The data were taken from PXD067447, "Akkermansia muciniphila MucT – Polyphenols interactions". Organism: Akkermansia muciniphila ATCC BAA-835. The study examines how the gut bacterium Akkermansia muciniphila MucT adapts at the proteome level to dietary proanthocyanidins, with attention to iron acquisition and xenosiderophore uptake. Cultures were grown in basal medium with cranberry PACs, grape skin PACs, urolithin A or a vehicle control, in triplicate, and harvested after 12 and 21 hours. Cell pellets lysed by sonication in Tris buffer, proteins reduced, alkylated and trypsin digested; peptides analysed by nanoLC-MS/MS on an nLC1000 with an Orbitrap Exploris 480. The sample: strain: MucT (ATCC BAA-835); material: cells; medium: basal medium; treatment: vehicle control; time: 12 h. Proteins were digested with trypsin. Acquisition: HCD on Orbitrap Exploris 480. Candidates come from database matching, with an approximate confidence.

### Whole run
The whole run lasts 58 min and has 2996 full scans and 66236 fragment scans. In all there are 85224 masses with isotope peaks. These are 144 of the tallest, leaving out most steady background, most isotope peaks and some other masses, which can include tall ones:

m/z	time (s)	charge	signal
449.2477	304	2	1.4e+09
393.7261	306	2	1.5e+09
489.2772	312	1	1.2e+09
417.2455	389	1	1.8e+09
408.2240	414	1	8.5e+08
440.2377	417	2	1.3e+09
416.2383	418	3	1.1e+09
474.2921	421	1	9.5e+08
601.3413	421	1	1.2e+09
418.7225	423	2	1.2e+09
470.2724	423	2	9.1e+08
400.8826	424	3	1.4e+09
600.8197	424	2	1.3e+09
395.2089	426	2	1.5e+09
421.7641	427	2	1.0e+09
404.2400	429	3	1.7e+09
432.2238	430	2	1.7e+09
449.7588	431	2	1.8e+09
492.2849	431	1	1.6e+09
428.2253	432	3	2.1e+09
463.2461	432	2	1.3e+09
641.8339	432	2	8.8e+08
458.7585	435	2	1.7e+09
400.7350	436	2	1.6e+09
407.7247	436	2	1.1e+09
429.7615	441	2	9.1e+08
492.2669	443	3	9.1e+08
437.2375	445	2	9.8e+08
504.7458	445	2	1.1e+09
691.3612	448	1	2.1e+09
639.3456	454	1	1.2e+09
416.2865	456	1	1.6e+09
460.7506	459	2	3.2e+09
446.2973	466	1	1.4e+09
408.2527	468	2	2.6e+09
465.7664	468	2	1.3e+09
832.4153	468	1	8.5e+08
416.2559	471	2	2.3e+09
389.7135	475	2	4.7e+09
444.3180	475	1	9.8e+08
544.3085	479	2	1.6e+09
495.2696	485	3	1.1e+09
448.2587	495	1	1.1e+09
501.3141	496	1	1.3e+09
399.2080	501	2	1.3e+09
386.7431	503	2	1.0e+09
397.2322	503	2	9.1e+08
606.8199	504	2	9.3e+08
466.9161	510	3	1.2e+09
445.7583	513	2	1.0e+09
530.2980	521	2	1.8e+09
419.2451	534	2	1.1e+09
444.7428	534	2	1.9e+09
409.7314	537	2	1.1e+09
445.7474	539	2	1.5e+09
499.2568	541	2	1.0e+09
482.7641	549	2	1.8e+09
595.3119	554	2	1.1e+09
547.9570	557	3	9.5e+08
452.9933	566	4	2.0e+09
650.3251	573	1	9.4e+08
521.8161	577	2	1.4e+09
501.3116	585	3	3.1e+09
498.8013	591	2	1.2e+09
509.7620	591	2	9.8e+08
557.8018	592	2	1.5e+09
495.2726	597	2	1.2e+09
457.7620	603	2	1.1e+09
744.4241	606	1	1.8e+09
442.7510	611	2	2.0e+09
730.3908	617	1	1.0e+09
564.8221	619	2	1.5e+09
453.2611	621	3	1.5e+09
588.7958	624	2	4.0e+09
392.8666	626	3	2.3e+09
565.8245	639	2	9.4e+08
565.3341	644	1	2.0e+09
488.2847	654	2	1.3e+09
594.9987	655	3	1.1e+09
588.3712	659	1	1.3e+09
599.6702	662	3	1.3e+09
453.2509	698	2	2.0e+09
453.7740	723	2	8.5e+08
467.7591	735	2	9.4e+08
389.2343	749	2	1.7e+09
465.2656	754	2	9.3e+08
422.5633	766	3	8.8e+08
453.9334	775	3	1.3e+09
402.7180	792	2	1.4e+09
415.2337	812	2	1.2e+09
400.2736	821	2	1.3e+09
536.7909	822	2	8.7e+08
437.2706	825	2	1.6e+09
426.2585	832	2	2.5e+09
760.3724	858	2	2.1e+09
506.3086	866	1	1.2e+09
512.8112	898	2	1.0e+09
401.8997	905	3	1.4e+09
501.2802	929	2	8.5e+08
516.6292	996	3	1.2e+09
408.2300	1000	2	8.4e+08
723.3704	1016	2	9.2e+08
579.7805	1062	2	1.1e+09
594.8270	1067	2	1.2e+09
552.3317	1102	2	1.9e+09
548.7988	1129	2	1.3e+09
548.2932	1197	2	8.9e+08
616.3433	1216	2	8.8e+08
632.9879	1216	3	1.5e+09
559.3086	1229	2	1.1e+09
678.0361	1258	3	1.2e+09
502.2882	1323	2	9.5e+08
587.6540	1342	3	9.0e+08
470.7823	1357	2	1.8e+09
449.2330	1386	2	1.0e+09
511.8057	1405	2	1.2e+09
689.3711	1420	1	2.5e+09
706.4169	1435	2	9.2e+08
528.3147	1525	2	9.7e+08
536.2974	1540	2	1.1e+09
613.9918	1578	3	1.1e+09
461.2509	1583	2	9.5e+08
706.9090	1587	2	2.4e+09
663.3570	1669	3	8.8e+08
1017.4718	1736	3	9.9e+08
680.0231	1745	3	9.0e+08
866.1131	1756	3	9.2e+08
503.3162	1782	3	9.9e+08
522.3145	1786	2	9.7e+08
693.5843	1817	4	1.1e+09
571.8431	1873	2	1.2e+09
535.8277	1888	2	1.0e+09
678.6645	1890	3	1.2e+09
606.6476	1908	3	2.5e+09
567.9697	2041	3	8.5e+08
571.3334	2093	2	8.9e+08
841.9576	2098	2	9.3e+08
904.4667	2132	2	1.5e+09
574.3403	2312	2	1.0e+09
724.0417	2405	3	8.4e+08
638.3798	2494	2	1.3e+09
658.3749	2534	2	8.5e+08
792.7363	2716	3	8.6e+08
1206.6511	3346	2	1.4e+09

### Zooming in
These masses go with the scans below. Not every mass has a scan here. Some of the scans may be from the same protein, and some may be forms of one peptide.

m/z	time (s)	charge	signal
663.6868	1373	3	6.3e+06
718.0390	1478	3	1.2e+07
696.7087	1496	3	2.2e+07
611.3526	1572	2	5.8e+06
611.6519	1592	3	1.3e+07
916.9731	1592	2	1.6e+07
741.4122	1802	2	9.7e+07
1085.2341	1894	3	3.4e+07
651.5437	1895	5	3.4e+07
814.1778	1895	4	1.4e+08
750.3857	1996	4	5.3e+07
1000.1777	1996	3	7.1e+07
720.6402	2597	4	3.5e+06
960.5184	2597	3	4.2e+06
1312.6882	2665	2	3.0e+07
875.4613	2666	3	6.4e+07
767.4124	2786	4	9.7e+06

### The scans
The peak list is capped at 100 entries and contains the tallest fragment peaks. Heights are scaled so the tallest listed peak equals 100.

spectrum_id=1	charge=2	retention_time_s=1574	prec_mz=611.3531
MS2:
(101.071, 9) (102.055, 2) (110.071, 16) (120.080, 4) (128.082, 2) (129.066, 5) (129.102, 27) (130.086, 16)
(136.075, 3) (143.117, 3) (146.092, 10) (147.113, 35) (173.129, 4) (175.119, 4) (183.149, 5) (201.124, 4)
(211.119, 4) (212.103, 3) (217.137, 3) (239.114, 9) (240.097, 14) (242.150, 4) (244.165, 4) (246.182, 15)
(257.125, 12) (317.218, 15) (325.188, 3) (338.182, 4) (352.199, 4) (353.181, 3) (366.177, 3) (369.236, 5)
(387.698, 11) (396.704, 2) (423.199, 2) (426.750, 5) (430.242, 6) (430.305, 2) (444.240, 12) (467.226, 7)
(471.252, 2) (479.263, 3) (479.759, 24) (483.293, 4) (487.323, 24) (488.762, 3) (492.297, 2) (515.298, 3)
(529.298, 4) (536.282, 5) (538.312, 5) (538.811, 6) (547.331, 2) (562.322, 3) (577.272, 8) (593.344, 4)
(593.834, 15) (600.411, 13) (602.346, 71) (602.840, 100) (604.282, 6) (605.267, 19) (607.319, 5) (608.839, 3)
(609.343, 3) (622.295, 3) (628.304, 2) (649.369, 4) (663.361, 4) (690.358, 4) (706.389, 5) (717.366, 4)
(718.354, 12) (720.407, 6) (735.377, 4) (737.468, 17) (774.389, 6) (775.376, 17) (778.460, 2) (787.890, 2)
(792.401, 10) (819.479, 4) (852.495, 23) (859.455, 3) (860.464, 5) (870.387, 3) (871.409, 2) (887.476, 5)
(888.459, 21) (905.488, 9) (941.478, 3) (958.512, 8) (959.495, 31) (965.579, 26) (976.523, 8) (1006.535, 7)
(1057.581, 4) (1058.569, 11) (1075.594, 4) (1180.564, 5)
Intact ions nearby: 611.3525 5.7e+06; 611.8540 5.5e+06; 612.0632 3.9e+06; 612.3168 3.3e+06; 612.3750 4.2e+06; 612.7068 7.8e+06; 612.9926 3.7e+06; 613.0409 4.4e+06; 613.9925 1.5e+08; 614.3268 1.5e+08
Candidate: QQIDHIGIAVK - confident, 99%
Annotation: y_1 (147.113), y_2 (246.182), y_3 (317.218), y_4 (430.305), y_5 (487.323), y_5++ (244.165), y_6 (600.411), y_7 (737.468), y_7++ (369.236), y_8 (852.495), y_8++ (426.750), y_9 (965.579), y_9++ (483.293), b_2 (257.125), b_5 (622.295), b_6 (735.377), b_7 (792.401), b_7++ (396.704), b_8 (905.488), b_9 (976.523), b_9++ (488.762), b_10 (1075.594), y_1-H2O (129.102), y_1-NH3 (130.086), y_10-H2O++ (538.312), y_10-NH3++ (538.811), b_2-H2O (239.114), b_2-NH3 (240.097), b_3-H2O (352.199), b_3-NH3 (353.181), b_4-H2O (467.226), b_5-H2O (604.282), b_5-NH3 (605.267), b_6-H2O (717.366), b_6-NH3 (718.354), b_7-H2O (774.389), b_7-NH3 (775.376), b_7-H2O++ (387.698), b_8-H2O (887.476), b_8-NH3 (888.459), b_8-H2O++ (444.240), b_9-H2O (958.512), b_9-NH3 (959.495), b_9-H2O++ (479.759), b_10-H2O (1057.581), b_10-NH3 (1058.569), b_10-H2O++ (529.298), a_1 (101.071), prec-H2O++ (602.346), prec-NH3++ (602.840), internal QI (242.150), internal IDH (366.177), internal DHIG (423.199), internal IDHI (479.263), H immonium (110.071)

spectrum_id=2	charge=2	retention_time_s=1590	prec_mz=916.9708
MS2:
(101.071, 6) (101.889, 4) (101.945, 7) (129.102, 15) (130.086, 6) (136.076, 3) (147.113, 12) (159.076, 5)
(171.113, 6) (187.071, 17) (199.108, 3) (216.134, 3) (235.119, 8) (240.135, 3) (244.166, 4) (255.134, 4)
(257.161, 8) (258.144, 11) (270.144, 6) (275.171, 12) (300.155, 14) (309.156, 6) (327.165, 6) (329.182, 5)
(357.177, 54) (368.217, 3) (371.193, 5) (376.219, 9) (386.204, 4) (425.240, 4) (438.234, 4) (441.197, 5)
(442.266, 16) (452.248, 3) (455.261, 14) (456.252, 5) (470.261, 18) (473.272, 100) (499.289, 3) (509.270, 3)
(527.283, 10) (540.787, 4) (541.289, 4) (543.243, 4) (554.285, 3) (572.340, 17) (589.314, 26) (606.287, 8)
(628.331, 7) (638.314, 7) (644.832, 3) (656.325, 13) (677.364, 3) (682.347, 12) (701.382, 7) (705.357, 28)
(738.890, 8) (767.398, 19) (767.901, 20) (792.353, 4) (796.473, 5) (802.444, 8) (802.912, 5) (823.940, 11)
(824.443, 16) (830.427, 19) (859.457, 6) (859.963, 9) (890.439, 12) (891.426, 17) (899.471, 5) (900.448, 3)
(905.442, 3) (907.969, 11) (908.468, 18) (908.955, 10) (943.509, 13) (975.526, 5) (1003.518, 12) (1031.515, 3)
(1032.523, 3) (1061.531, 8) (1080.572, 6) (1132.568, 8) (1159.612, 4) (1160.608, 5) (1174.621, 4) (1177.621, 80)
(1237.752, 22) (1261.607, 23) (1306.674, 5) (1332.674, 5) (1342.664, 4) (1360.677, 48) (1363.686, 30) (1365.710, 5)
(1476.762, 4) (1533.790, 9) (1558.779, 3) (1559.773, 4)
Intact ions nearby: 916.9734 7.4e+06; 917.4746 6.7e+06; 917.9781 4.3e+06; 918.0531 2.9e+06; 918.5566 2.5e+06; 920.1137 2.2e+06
Candidate: DALGLGEPHIEEVPTQK - confident, 99%
Annotation: y_1 (147.113), y_2 (275.171), y_3 (376.219), y_4 (473.272), y_5 (572.340), y_6 (701.382), y_7 (830.427), y_8 (943.509), y_9 (1080.572), y_9++ (540.787), y_10 (1177.621), y_10++ (589.314), y_11 (1306.674), y_12 (1363.686), y_12++ (682.347), y_13 (1476.762), y_13++ (738.890), y_14 (1533.790), y_14++ (767.398), y_15++ (823.940), y_16++ (859.457), b_2 (187.071), b_3 (300.155), b_4 (357.177), b_5 (470.261), b_6 (527.283), b_7 (656.325), b_9 (890.439), b_10 (1003.518), b_11 (1132.568), b_12 (1261.607), b_13 (1360.677), b_15 (1558.779), y_1-H2O (129.102), y_1-NH3 (130.086), y_2-H2O (257.161), y_2-NH3 (258.144), y_4-H2O (455.261), y_10-H2O (1159.612), y_11-H2O++ (644.832), b_5-H2O (452.248), b_6-H2O (509.270), b_7-H2O (638.314), b_13-H2O (1342.664), a_2 (159.076), a_4 (329.182), a_5 (442.266), a_6 (499.289), a_7 (628.331), a_10 (975.526), a_13 (1332.674), prec-H2O++ (907.969), prec-NH3++ (908.468), internal LG (171.113), internal PT (199.108), internal PH (235.119), internal PTQ-H2O (309.156), internal PTQ (327.165), internal PHIEE (606.287), internal PHIEEV (705.357), Q immonium (101.071), y_9++ iso1 (541.289), y_14++ iso1 (767.901), y_15++ iso1 (824.443), y_16++ iso1 (859.963), y_10-H2O iso1 (1160.608), b_15 iso1 (1559.773)

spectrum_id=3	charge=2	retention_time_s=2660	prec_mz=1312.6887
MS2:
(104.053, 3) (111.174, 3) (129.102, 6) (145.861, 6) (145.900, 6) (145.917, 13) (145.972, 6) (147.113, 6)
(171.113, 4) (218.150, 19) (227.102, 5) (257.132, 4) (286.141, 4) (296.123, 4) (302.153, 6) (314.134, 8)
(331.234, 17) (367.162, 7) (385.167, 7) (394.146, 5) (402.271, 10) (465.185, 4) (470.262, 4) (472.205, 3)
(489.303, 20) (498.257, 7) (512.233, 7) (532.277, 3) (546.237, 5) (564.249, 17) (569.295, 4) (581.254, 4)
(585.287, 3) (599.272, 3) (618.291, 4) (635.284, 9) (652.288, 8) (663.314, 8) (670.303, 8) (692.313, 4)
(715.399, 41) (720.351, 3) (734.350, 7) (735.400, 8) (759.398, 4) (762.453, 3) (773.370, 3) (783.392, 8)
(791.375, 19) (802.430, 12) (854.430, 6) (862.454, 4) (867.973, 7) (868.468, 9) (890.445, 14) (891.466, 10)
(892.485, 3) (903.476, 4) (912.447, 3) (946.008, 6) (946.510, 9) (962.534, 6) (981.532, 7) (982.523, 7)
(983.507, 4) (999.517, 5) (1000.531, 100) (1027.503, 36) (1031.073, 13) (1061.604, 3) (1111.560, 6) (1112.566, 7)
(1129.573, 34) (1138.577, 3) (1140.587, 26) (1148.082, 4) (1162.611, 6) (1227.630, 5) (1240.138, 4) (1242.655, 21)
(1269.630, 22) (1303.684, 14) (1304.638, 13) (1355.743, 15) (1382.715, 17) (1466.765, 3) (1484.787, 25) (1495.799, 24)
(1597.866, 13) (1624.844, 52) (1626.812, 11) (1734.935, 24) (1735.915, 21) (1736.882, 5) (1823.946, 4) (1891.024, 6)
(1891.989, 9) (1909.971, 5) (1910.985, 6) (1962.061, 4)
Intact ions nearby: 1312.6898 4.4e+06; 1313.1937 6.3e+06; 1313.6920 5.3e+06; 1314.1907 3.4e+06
Candidate: VAMFDVAGVHIELLEPTSPESAIAK - confident, 99%
Annotation: y_1 (147.113), y_2 (218.150), y_3 (331.234), y_4 (402.271), y_5 (489.303), y_7 (715.399), y_8 (802.430), y_9 (903.476), y_10 (1000.531), y_11 (1129.573), y_12 (1242.655), y_13 (1355.743), y_14 (1484.787), y_15 (1597.866), y_16 (1734.935), y_16++ (867.973), y_18 (1891.024), y_18++ (946.008), y_19 (1962.061), y_19++ (981.532), y_20++ (1031.073), y_23++ (1227.630), b_2 (171.113), b_3 (302.153), b_5 (564.249), b_6 (663.314), b_7 (734.350), b_8 (791.375), b_9 (890.445), b_10 (1027.503), b_11 (1140.587), b_12 (1269.630), b_13 (1382.715), b_14 (1495.799), b_15 (1624.844), b_18 (1909.971), y_1-H2O (129.102), y_10-H2O (982.523), y_10-NH3 (983.507), y_11-H2O (1111.560), y_14-H2O (1466.765), b_5-H2O (546.237), b_8-H2O (773.370), b_22-H2O++ (1138.577), a_9 (862.454), prec-H2O++ (1303.684), internal EP (227.102), internal DVA (286.141), internal SPE-H2O (296.123), internal SPE (314.134), internal MFD (394.146), internal PESAI (498.257), internal PTSPE (512.233), internal PESAIA (569.295), M immonium (104.053), y_16++ iso1 (868.468), y_18++ iso1 (946.510), y_11-H2O iso1 (1112.566), b_18 iso1 (1910.985)

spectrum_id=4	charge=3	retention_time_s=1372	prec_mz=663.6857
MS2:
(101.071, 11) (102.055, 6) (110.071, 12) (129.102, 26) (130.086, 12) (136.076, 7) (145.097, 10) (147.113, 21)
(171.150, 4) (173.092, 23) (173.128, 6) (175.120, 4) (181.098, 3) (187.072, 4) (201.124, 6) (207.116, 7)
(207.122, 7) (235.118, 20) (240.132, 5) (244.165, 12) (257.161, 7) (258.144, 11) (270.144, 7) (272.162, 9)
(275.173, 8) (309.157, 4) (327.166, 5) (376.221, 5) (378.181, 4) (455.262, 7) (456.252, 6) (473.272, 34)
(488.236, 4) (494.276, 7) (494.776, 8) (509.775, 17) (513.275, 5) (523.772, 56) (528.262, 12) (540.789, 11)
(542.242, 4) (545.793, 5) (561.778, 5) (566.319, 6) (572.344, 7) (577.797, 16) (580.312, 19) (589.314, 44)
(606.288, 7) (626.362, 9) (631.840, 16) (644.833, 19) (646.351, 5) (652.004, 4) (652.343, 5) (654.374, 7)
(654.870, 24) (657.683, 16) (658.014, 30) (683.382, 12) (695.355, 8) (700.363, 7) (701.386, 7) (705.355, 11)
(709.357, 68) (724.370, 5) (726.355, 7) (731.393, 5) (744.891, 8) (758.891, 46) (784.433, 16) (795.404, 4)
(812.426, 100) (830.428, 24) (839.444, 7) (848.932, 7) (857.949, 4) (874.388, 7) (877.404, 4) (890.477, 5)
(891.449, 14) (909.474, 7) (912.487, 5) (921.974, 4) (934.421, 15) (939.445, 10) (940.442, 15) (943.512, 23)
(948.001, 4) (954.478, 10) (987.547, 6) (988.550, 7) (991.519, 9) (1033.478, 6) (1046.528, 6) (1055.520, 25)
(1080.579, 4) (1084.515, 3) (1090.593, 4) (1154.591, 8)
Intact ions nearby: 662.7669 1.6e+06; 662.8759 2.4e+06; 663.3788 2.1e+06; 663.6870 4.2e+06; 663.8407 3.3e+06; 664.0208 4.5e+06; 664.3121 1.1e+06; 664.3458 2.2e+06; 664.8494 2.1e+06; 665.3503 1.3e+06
Against scan 2, this peptide measures about 156.11 Da heavier. The peaks in common include that scan's y_4, y_5, y_6, y_7, y_8, y_9, y_9++ and y_10++. Moved by the same mass: scan 2's b_3 to 456.252 (b_4 here), b_4 to 513.275 (b_5 here), b_5 to 626.362 (b_6 here), b_6 to 683.382 (b_7 here), b_7 to 812.426 (b_8 here).
Candidate: RDALGLGEPHIEEVPTQK - confident, 99%
Annotation: y_1 (147.113), y_2 (275.173), y_3 (376.221), y_4 (473.272), y_5 (572.344), y_6 (701.386), y_7 (830.428), y_8 (943.512), y_9 (1080.579), y_9++ (540.789), y_10++ (589.314), b_4 (456.252), b_5 (513.275), b_6 (626.362), b_7 (683.382), b_8 (812.426), b_9 (909.474), b_10 (1046.528), b_10++ (523.772), b_11++ (580.312), b_12++ (644.833), b_13++ (709.357), b_14++ (758.891), b_16++ (857.949), b_17++ (921.974), y_1-H2O (129.102), y_1-NH3 (130.086), y_2-H2O (257.161), y_2-NH3 (258.144), y_4-H2O (455.262), b_8-NH3 (795.404), b_13-H2O++ (700.363), b_16-H2O++ (848.932), a_8 (784.433), prec-H2O+++ (657.683), prec-NH3+++ (658.014), internal DA (187.072), internal PH-CO (207.122), internal PH (235.118), internal PTQ-H2O (309.157), internal PTQ (327.166), internal PHIEE (606.288), internal PHIEEV (705.355), Q immonium (101.071), E immonium (102.055), H immonium (110.071)

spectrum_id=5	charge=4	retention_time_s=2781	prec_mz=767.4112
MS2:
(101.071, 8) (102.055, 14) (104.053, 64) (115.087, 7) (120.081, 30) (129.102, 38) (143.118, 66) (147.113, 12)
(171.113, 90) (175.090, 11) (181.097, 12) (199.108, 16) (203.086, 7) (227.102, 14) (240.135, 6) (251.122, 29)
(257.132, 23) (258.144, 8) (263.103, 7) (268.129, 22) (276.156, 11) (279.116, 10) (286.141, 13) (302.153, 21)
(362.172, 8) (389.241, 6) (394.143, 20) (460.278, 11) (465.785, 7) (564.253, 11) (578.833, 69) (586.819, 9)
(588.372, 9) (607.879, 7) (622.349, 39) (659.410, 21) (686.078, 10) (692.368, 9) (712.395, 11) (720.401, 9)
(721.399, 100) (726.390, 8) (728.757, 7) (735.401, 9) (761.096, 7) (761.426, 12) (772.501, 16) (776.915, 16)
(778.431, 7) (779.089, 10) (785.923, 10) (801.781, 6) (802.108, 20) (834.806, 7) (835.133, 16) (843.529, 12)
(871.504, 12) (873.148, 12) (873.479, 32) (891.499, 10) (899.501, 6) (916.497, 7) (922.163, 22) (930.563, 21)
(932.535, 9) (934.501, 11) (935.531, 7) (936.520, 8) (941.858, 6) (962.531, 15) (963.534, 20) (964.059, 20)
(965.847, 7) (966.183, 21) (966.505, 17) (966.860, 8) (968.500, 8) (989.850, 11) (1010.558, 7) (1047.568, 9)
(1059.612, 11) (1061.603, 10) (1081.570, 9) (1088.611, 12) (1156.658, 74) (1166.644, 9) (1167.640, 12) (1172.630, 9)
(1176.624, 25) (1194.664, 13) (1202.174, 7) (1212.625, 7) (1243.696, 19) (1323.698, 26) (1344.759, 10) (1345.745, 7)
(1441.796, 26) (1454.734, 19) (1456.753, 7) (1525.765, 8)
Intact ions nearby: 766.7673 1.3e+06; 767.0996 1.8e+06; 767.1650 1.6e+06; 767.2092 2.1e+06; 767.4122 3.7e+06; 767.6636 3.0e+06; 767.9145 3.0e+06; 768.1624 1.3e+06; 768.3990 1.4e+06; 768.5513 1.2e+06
Candidate: VAMFDVAGVHIELLEPTSPESAIAKAIEK via the M+1 peak - confident, 99%
Annotation: y_1 (147.113), y_2 (276.156), y_3 (389.241), y_4 (460.278), y_5 (588.372), y_6 (659.410), y_7 (772.501), y_8 (843.529), y_9 (930.563), y_9++ (465.785), y_10 (1059.612), y_11 (1156.658), y_11++ (578.833), y_12 (1243.696), y_12++ (622.349), y_14 (1441.796), y_14++ (721.399), y_15++ (785.923), y_18++ (963.534), y_20++ (1088.611), y_22++ (1166.644), y_23++ (1202.174), y_23+++ (801.781), y_24+++ (834.806), y_25+++ (873.148), y_26+++ (922.163), y_27+++ (965.847), b_2 (171.113), b_3 (302.153), b_5 (564.253), y_1-H2O (129.102), y_2-H2O (258.144), y_14-H2O++ (712.395), y_15-H2O++ (776.915), a_2 (143.118), internal AM-CO (175.090), internal PT-H2O (181.097), internal PT (199.108), internal AM (203.086), internal EP (227.102), internal MF-CO (251.122), internal FD (263.103), internal MF (279.116), internal DVA (286.141), internal FDV (362.172), internal MFD (394.143), E immonium (102.055), M immonium (104.053), F immonium (120.081), y_24+++ iso1 (835.133), y_25+++ iso1 (873.479), y_27+++ iso1 (966.183)

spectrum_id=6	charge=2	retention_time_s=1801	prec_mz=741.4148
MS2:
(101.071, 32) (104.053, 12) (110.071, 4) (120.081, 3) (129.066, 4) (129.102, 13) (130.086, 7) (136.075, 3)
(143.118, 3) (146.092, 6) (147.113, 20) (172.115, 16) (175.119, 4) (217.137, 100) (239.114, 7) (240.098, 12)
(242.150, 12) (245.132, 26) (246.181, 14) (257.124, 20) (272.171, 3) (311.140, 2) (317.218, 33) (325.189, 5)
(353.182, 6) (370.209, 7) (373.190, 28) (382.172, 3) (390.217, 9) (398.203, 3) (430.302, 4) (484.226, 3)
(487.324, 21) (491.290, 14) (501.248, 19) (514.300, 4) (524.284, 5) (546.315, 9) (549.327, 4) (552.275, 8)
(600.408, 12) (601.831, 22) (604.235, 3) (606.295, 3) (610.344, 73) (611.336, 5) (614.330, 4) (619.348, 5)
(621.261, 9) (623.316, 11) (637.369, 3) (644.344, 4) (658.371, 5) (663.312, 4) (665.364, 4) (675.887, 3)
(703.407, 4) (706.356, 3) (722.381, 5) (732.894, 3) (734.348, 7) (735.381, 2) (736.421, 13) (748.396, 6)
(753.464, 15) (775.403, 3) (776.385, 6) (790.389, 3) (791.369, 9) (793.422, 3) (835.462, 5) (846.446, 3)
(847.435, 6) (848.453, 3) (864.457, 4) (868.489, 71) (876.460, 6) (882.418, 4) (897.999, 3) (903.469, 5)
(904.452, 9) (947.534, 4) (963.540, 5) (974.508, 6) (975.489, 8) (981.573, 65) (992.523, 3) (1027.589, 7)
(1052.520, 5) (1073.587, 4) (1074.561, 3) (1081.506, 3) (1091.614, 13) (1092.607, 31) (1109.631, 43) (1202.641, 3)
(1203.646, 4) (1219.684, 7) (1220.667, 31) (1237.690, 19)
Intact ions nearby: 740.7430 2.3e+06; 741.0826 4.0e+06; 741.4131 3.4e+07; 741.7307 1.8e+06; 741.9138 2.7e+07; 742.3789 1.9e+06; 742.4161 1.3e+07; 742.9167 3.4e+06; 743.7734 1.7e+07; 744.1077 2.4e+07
Compared with scan 1, this peptide measures about 260.12 Da heavier. Shared peaks include scan 1's y_1, y_2, y_3, y_4, y_5 and y_6. Shifted by that mass: that scan's b_5 to 882.418 (b_7 here), b_7 to 1052.520 (b_9 here).
Candidate: MIQQIDH[Oxidation]IGIAVK - confident, 99%
Annotation: y_1 (147.113), y_2 (246.181), y_3 (317.218), y_4 (430.302), y_5 (487.324), y_6 (600.408), y_7 (753.464), y_8 (868.489), y_9 (981.573), y_9++ (491.290), y_10 (1109.631), y_11 (1237.690), y_11++ (619.348), y_12++ (675.887), b_2 (245.132), b_3 (373.190), b_4 (501.248), b_5 (614.330), b_7 (882.418), b_9 (1052.520), y_1-H2O (129.102), y_1-NH3 (130.086), y_10-H2O (1091.614), y_10-NH3 (1092.607), y_10-H2O++ (546.315), y_11-H2O (1219.684), y_11-NH3 (1220.667), y_11-H2O++ (610.344), b_4-NH3 (484.226), a_2 (217.137), prec-NH3++ (732.894), internal IQ (242.150), internal QQ (257.124), internal IQQ (370.209), internal IDH[Oxidation] (382.172), Q immonium (101.071), M immonium (104.053), H immonium (110.071)

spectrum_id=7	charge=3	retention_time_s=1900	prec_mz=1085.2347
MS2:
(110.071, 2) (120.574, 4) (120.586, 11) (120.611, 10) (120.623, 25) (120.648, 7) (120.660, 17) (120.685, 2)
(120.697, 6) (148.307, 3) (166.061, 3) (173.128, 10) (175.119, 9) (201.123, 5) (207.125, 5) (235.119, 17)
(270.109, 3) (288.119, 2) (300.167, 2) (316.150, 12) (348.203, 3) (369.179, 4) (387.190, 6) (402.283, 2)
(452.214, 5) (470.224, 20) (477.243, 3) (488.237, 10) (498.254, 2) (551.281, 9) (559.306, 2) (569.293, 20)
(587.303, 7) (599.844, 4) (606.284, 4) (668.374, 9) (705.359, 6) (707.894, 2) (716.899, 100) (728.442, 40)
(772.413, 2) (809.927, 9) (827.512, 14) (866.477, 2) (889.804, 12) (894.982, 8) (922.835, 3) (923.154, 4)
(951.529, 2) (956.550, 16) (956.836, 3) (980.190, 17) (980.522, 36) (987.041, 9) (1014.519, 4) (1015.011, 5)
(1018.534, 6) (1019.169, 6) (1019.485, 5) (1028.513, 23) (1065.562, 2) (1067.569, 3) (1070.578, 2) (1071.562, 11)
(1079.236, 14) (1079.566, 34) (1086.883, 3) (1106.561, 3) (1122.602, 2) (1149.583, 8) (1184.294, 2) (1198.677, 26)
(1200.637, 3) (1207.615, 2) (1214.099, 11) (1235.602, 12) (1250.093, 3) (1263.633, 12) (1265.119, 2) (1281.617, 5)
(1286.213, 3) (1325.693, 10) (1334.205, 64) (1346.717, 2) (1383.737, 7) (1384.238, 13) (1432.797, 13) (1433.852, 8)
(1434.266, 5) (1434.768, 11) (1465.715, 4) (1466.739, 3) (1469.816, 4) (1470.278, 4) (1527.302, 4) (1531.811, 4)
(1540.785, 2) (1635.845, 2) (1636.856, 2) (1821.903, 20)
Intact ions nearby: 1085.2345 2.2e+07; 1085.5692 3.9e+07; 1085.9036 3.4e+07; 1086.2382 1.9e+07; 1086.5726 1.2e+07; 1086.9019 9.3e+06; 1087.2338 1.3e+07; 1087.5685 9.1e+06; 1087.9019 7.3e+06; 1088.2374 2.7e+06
Candidate: SLDATVPYYRDALGLGEPHIEEVPTQKVR - confident, 99%
Annotation: y_1 (175.119), y_3 (402.283), y_6 (728.442), y_7 (827.512), y_8 (956.550), y_10 (1198.677), y_10++ (599.844), y_11++ (668.374), y_12 (1432.797), y_12++ (716.899), y_14++ (809.927), y_15++ (866.477), y_16++ (894.982), y_17++ (951.529), y_18++ (987.041), y_20++ (1122.602), y_23++ (1334.205), y_24++ (1383.737), y_25++ (1434.266), y_26+++ (980.190), y_27++ (1527.302), y_27+++ (1018.534), b_2 (201.123), b_3 (316.150), b_4 (387.190), b_5 (488.237), b_6 (587.303), b_11 (1281.617), b_13 (1465.715), b_15 (1635.845), b_17 (1821.903), b_19++ (1028.513), b_21++ (1149.583), b_22++ (1214.099), b_23++ (1263.633), y_12-H2O++ (707.894), y_13-H2O++ (772.413), y_23-NH3++ (1325.693), b_4-H2O (369.179), b_5-H2O (470.224), b_6-H2O (569.293), a_2 (173.128), a_6 (559.306), prec-H2O+++ (1079.236), prec-NH3+++ (1079.566), internal PH-CO (207.125), internal PH (235.119), internal DAT-H2O (270.109), internal DAT (288.119), internal PHI (348.203), internal PHIEEV (705.359), H immonium (110.071), y_26+++ iso1 (980.522), y_24++ iso1 (1384.238), y_25++ iso1 (1434.768), b_15 iso1 (1636.856)

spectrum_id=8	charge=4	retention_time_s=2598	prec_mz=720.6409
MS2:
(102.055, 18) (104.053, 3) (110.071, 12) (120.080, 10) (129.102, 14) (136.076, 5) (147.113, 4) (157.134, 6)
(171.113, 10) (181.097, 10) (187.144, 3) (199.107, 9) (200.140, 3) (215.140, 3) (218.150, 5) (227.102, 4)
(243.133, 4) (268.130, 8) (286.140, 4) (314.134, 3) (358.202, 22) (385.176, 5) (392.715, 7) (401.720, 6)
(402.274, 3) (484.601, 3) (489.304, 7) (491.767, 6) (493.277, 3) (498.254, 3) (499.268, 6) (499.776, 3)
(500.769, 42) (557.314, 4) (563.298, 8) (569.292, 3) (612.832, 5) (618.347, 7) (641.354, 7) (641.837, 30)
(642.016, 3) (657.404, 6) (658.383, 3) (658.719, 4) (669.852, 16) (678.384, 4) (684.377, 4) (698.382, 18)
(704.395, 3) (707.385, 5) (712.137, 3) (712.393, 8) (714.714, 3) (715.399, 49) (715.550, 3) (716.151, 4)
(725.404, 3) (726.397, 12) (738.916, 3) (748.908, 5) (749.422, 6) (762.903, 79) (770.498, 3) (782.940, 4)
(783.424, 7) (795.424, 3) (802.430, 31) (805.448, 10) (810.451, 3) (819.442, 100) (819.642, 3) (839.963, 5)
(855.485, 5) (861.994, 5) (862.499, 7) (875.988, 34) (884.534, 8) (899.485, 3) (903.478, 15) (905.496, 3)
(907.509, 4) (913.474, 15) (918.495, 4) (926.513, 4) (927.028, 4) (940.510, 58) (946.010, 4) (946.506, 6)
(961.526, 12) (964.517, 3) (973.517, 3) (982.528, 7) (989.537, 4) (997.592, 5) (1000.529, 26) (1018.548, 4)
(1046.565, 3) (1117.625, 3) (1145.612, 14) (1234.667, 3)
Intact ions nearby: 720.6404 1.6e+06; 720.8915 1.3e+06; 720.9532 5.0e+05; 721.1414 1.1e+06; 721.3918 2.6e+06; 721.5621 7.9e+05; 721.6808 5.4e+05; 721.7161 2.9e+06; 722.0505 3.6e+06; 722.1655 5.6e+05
Relative to scan 3, this peptide measures about 255.17 Da heavier. Shared peaks include scan 3's y_2, y_4, y_5, y_7, y_8, y_9, y_10 and y_18++. Shifted by that mass: that scan's b_6 to 918.495 (b_8 here), b_9 to 1145.612 (b_11 here).
Candidate: VRVAMFDVAGVHIELLEPTSPESAIAK - confident, 99%
Annotation: y_1 (147.113), y_2 (218.150), y_4 (402.274), y_5 (489.304), y_6 (618.347), y_7 (715.399), y_7++ (358.202), y_8 (802.430), y_8++ (401.720), y_9 (903.478), y_10 (1000.529), y_10++ (500.769), y_18++ (946.010), b_6 (704.395), b_8 (918.495), b_11 (1145.612), b_12++ (641.837), b_13++ (698.382), b_14++ (762.903), b_15++ (819.442), b_16++ (875.988), b_17++ (940.510), y_1-H2O (129.102), y_2-H2O (200.140), y_8-H2O++ (392.715), y_10-H2O (982.528), y_10-H2O++ (491.767), y_12-H2O++ (612.832), b_2-NH3++ (120.080), a_11 (1117.625), internal VA (171.113), internal PT-H2O (181.097), internal PT (199.107), internal IE-CO (215.140), internal EP (227.102), internal IE (243.133), internal DVA (286.140), internal SPE (314.134), internal HIEL (493.277), internal PESAI (498.254), internal PESAIA (569.292), E immonium (102.055), M immonium (104.053), H immonium (110.071), y_18++ iso1 (946.506)

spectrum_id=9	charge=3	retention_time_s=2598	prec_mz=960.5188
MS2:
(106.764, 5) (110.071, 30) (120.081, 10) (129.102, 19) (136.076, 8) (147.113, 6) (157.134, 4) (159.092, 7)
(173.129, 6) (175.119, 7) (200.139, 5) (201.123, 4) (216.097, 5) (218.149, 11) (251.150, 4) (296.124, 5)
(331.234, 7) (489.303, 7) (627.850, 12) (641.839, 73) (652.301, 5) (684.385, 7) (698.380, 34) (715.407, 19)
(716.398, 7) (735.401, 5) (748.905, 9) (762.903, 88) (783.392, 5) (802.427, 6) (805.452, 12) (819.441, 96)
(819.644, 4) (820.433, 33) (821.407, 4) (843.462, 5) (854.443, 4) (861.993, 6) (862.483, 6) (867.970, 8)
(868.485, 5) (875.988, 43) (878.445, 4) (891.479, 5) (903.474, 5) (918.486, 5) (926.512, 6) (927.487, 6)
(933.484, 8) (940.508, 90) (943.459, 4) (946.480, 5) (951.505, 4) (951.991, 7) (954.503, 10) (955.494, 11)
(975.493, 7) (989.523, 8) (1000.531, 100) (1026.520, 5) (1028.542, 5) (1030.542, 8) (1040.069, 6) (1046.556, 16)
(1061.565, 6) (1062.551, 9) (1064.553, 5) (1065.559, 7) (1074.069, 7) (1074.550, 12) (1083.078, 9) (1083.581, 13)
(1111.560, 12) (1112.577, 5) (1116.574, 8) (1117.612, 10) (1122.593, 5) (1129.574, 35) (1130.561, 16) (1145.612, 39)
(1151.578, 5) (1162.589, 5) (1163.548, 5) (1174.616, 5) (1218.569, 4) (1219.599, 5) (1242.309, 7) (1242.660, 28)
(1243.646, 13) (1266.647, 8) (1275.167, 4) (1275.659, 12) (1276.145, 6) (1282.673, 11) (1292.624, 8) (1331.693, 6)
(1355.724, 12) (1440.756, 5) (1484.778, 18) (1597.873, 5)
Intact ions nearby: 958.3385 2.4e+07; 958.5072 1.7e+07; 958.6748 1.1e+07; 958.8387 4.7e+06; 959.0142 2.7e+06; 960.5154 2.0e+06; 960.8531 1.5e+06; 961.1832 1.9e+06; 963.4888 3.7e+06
The same neutral mass as scan 8, in a different charge state and at about the same time. Recurring here: that scan's b_17++, y_1, y_2, y_5, y_7, y_8, y_9 and y_10.
Candidate: VRVAMFDVAGVHIELLEPTSPESAIAK - confident, 99%
Annotation: y_1 (147.113), y_2 (218.149), y_3 (331.234), y_5 (489.303), y_7 (715.407), y_8 (802.427), y_9 (903.474), y_10 (1000.531), y_11 (1129.574), y_12 (1242.660), y_13 (1355.724), y_14 (1484.778), y_15 (1597.873), y_16++ (867.970), y_26+++ (927.487), b_8 (918.486), b_9 (989.523), b_10 (1046.556), b_11 (1145.612), b_12 (1282.673), b_12++ (641.839), b_13++ (698.380), b_14++ (762.903), b_15++ (819.441), b_16++ (875.988), b_17++ (940.508), b_20++ (1083.078), b_24++ (1275.167), b_25++ (1331.693), y_1-H2O (129.102), y_2-H2O (200.139), y_2-NH3 (201.123), y_11-H2O (1111.560), b_2-NH3++ (120.081), b_10-H2O (1028.542), b_19-H2O++ (1030.542), b_20-H2O++ (1074.069), b_20-NH3++ (1074.550), b_21-H2O++ (1122.593), b_24-NH3++ (1266.647), a_11 (1117.612), prec-H2O+++ (954.503), internal HI (251.150), H immonium (110.071), b_20++ iso1 (1083.581), b_24++ iso1 (1275.659)

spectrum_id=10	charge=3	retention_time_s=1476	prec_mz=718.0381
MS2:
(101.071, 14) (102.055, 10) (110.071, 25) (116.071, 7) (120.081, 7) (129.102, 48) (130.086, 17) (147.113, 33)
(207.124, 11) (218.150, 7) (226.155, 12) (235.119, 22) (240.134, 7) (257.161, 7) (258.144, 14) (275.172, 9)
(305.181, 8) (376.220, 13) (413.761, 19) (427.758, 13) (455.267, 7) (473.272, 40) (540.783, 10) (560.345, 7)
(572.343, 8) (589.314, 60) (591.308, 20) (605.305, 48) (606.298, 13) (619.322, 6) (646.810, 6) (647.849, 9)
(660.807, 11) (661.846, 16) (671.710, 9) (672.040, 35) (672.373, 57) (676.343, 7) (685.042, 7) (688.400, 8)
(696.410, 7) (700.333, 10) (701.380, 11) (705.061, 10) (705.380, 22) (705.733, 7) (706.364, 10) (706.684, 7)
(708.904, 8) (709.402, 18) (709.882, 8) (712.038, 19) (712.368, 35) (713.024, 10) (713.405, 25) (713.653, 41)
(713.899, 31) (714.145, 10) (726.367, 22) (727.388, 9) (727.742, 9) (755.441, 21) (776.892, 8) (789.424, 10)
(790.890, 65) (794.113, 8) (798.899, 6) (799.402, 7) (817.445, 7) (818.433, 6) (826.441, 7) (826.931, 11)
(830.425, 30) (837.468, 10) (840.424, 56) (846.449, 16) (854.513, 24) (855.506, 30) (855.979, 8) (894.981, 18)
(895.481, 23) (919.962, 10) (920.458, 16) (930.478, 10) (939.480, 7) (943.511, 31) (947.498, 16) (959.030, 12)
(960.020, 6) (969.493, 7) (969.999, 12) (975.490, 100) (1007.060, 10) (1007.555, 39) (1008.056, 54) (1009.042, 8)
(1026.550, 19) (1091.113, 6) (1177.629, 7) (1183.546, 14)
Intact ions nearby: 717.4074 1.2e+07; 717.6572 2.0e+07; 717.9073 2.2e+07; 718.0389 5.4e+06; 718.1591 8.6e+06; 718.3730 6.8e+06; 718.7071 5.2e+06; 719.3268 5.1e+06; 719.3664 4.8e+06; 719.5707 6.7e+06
Against scan 4, the neutral mass is about 163.06 Da heavier. Recurring here: that scan's y_3, y_4, y_5, y_6, y_7, y_8, y_9++ and y_10++. Moved by the same mass: that scan's b_4 to 619.322 (b_5 here), b_5 to 676.343 (b_6 here), b_6 to 789.424 (b_7 here), b_7 to 846.449 (b_8 here), b_8 to 975.490 (b_9 here).
Candidate: YRDALGLGEPHIEEVPTQK - confident, 99%
Annotation: y_1 (147.113), y_2 (275.172), y_3 (376.220), y_4 (473.272), y_5 (572.343), y_6 (701.380), y_7 (830.425), y_8 (943.511), y_9++ (540.783), y_10 (1177.629), y_10++ (589.314), b_5 (619.322), b_6 (676.343), b_7 (789.424), b_8 (846.449), b_9 (975.490), b_11++ (605.305), b_12++ (661.846), b_13++ (726.367), b_14++ (790.890), b_15++ (840.424), b_17++ (939.480), y_1-H2O (129.102), y_1-NH3 (130.086), y_2-H2O (257.161), y_2-NH3 (258.144), y_4-H2O (455.267), b_17-H2O++ (930.478), a_9 (947.498), prec-H2O+++ (712.038), prec-NH3+++ (712.368), internal PH-CO (207.124), internal PH (235.119), Q immonium (101.071), E immonium (102.055), H immonium (110.071)

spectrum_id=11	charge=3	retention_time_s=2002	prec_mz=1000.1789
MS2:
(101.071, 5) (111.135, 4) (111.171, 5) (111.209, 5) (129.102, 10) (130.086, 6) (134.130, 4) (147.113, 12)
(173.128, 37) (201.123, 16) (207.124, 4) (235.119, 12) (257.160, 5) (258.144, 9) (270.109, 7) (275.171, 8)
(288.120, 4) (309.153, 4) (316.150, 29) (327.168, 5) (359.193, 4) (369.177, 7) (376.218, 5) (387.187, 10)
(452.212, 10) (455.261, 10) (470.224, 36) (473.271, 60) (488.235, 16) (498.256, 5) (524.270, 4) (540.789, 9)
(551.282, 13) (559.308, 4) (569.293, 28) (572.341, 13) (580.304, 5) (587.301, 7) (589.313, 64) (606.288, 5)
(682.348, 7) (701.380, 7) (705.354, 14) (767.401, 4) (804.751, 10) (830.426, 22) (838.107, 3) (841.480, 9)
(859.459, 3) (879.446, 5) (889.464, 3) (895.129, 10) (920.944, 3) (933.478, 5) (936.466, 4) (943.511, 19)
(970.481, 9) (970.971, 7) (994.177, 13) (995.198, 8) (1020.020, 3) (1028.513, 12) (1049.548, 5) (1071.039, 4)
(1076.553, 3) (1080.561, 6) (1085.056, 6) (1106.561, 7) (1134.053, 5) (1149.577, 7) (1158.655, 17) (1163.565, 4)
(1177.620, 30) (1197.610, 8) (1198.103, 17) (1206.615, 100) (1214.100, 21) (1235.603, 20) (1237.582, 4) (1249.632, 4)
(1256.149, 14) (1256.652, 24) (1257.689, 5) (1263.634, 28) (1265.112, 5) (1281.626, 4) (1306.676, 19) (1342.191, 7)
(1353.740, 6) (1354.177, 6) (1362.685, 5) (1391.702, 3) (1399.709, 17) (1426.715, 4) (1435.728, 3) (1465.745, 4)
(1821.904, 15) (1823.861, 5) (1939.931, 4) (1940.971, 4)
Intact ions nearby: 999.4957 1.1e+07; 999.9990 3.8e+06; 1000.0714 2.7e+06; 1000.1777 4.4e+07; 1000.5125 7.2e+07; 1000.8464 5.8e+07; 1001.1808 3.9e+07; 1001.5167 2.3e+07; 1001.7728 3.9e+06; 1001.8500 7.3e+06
Compared with scan 7, the neutral mass is about 255.17 Da lighter. Recurring here: that scan's b_6, b_11, b_13, b_17, b_19++, b_21++, b_22++ and b_23++. Shifted by that mass: scan 7's y_3 to 147.113 (y_1 here), y_6 to 473.271 (y_4 here), y_7 to 572.341 (y_5 here), y_8 to 701.380 (y_6 here), y_10 to 943.511 (y_8 here).
Candidate: SLDATVPYYRDALGLGEPHIEEVPTQK - confident, 99%
Annotation: y_1 (147.113), y_2 (275.171), y_3 (376.218), y_4 (473.271), y_5 (572.341), y_6 (701.380), y_7 (830.426), y_8 (943.511), y_9 (1080.561), y_9++ (540.789), y_10 (1177.620), y_10++ (589.313), y_11 (1306.676), y_12++ (682.348), y_14++ (767.401), y_16++ (859.459), y_19++ (1076.553), y_21++ (1206.615), y_22++ (1256.149), y_24++ (1342.191), y_24+++ (895.129), y_25++ (1399.709), y_25+++ (933.478), b_2 (201.123), b_3 (316.150), b_4 (387.187), b_5 (488.235), b_6 (587.301), b_11 (1281.626), b_13 (1465.745), b_17 (1821.904), b_19++ (1028.513), b_20++ (1085.056), b_21++ (1149.577), b_22++ (1214.100), b_23++ (1263.634), b_25++ (1362.685), b_26++ (1426.715), y_1-H2O (129.102), y_1-NH3 (130.086), y_2-H2O (257.160), y_2-NH3 (258.144), y_3-NH3 (359.193), y_4-H2O (455.261), y_10-H2O++ (580.304), y_21-H2O++ (1197.610), y_21-NH3++ (1198.103), b_4-H2O (369.177), b_5-H2O (470.224), b_6-H2O (569.293), b_25-NH3++ (1354.177), a_2 (173.128), a_6 (559.308), prec-H2O+++ (994.177), internal PH-CO (207.124), internal PH (235.119), internal DAT-H2O (270.109), internal DAT (288.120), internal PTQ-H2O (309.153), internal PTQ (327.168), internal PHIEE (606.288), internal PHIEEV (705.354), Q immonium (101.071), y_22++ iso1 (1256.652)

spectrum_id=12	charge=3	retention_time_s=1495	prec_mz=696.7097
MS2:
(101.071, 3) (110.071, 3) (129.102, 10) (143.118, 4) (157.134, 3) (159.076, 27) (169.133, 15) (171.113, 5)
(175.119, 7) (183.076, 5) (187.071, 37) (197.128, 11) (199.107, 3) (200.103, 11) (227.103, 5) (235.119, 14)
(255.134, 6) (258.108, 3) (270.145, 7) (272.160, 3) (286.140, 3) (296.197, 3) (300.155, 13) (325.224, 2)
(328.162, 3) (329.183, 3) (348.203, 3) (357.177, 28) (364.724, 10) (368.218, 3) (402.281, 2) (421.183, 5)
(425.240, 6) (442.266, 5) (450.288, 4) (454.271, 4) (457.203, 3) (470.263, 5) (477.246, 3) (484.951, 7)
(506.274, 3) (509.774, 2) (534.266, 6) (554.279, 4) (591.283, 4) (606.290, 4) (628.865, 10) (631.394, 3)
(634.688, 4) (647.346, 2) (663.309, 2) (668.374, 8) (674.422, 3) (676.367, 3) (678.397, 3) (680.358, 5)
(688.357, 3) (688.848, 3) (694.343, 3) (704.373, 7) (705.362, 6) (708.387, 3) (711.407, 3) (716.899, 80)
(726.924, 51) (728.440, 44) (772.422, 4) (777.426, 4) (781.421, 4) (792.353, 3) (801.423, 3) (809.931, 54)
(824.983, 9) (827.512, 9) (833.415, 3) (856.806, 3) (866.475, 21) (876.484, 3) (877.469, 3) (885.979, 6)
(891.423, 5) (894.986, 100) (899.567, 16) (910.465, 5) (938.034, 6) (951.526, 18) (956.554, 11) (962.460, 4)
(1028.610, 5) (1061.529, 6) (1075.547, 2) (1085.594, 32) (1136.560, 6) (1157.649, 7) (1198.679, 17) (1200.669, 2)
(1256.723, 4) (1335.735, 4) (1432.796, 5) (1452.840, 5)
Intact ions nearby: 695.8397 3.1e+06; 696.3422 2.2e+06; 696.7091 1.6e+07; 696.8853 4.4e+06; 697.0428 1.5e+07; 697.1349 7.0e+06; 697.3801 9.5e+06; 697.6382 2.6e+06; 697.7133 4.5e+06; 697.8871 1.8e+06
Relative to scan 2, the neutral mass is about 255.18 Da heavier. The peaks in common include that scan's b_2, b_3, b_4 and b_5. Moved by the same mass: that scan's y_3 to 631.394 (y_5 here), y_4 to 728.440 (y_6 here), y_5 to 827.512 (y_7 here), y_6 to 956.554 (y_8 here), y_7 to 1085.594 (y_9 here).
Candidate: DALGLGEPHIEEVPTQKVR - confident, 99%
Annotation: y_1 (175.119), y_3 (402.281), y_5 (631.394), y_6 (728.440), y_6++ (364.724), y_7 (827.512), y_8 (956.554), y_9 (1085.594), y_10 (1198.679), y_11 (1335.735), y_11++ (668.374), y_12 (1432.796), y_12++ (716.899), y_13++ (781.421), y_14++ (809.931), y_15++ (866.475), y_16++ (894.986), y_17++ (951.526), y_17+++ (634.688), b_2 (187.071), b_3 (300.155), b_4 (357.177), b_5 (470.263), y_12-NH3++ (708.387), y_13-H2O++ (772.422), y_14-NH3++ (801.423), y_16-H2O++ (885.979), a_2 (159.076), a_3 (272.160), a_4 (329.183), a_5 (442.266), internal LG-CO (143.118), internal VP-CO (169.133), internal LG (171.113), internal VP (197.128), internal PT (199.107), internal EP (227.103), internal PH (235.119), internal PHI (348.203), internal GEPH (421.183), internal EPHI (477.246), internal PHIEE (606.290), internal PHIEEV (705.362), Q immonium (101.071), H immonium (110.071)
Further peaks fit a co-eluting peptide: AQQEPVKEPEPVPVVEEPKATLITR [z=4] - b_2 (200.103), b_3 (328.162), b_4 (457.203), y_6 (674.422), y_8 (899.567), b_8 (910.465), y_9 (1028.610), b_10 (1136.560), y_10 (1157.649), y_11 (1256.723), y_13 (1452.840)

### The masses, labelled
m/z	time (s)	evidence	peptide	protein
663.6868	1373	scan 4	RDALGLGEPHIEEVPTQK	Methylmalonyl-CoA epimerase (B2UM95)
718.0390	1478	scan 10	YRDALGLGEPHIEEVPTQK	Methylmalonyl-CoA epimerase (B2UM95)
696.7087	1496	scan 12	DALGLGEPHIEEVPTQKVR	Methylmalonyl-CoA epimerase (B2UM95)
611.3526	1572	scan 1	QQIDHIGIAVK	Methylmalonyl-CoA epimerase (B2UM95)
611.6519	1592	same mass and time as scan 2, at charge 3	DALGLGEPHIEEVPTQK	Methylmalonyl-CoA epimerase (B2UM95)
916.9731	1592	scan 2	DALGLGEPHIEEVPTQK	Methylmalonyl-CoA epimerase (B2UM95)
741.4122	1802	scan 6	MIQQIDH[Oxidation]IGIAVK	Methylmalonyl-CoA epimerase (B2UM95)
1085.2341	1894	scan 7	SLDATVPYYRDALGLGEPHIEEVPTQKVR	Methylmalonyl-CoA epimerase (B2UM95)
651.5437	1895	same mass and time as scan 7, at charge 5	SLDATVPYYRDALGLGEPHIEEVPTQKVR	Methylmalonyl-CoA epimerase (B2UM95)
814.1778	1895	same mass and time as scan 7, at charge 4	SLDATVPYYRDALGLGEPHIEEVPTQKVR	Methylmalonyl-CoA epimerase (B2UM95)
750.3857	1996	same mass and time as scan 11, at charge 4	SLDATVPYYRDALGLGEPHIEEVPTQK	Methylmalonyl-CoA epimerase (B2UM95)
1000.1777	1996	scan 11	SLDATVPYYRDALGLGEPHIEEVPTQK	Methylmalonyl-CoA epimerase (B2UM95)
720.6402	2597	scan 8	VRVAMFDVAGVHIELLEPTSPESAIAK	Methylmalonyl-CoA epimerase (B2UM95)
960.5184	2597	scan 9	VRVAMFDVAGVHIELLEPTSPESAIAK	Methylmalonyl-CoA epimerase (B2UM95)
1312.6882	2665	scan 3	VAMFDVAGVHIELLEPTSPESAIAK	Methylmalonyl-CoA epimerase (B2UM95)
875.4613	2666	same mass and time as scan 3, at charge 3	VAMFDVAGVHIELLEPTSPESAIAK	Methylmalonyl-CoA epimerase (B2UM95)
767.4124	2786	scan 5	VAMFDVAGVHIELLEPTSPESAIAKAIEK via the M+1 peak	Methylmalonyl-CoA epimerase (B2UM95)

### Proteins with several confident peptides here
- Scans 1, 2, 3, 4, 5, 6, 7, 8, 9, 10, 11 and 12: 11 peptides of Methylmalonyl-CoA epimerase (Amuc_0200, B2UM95). These scans cover residues 1-71 of its 140 residues.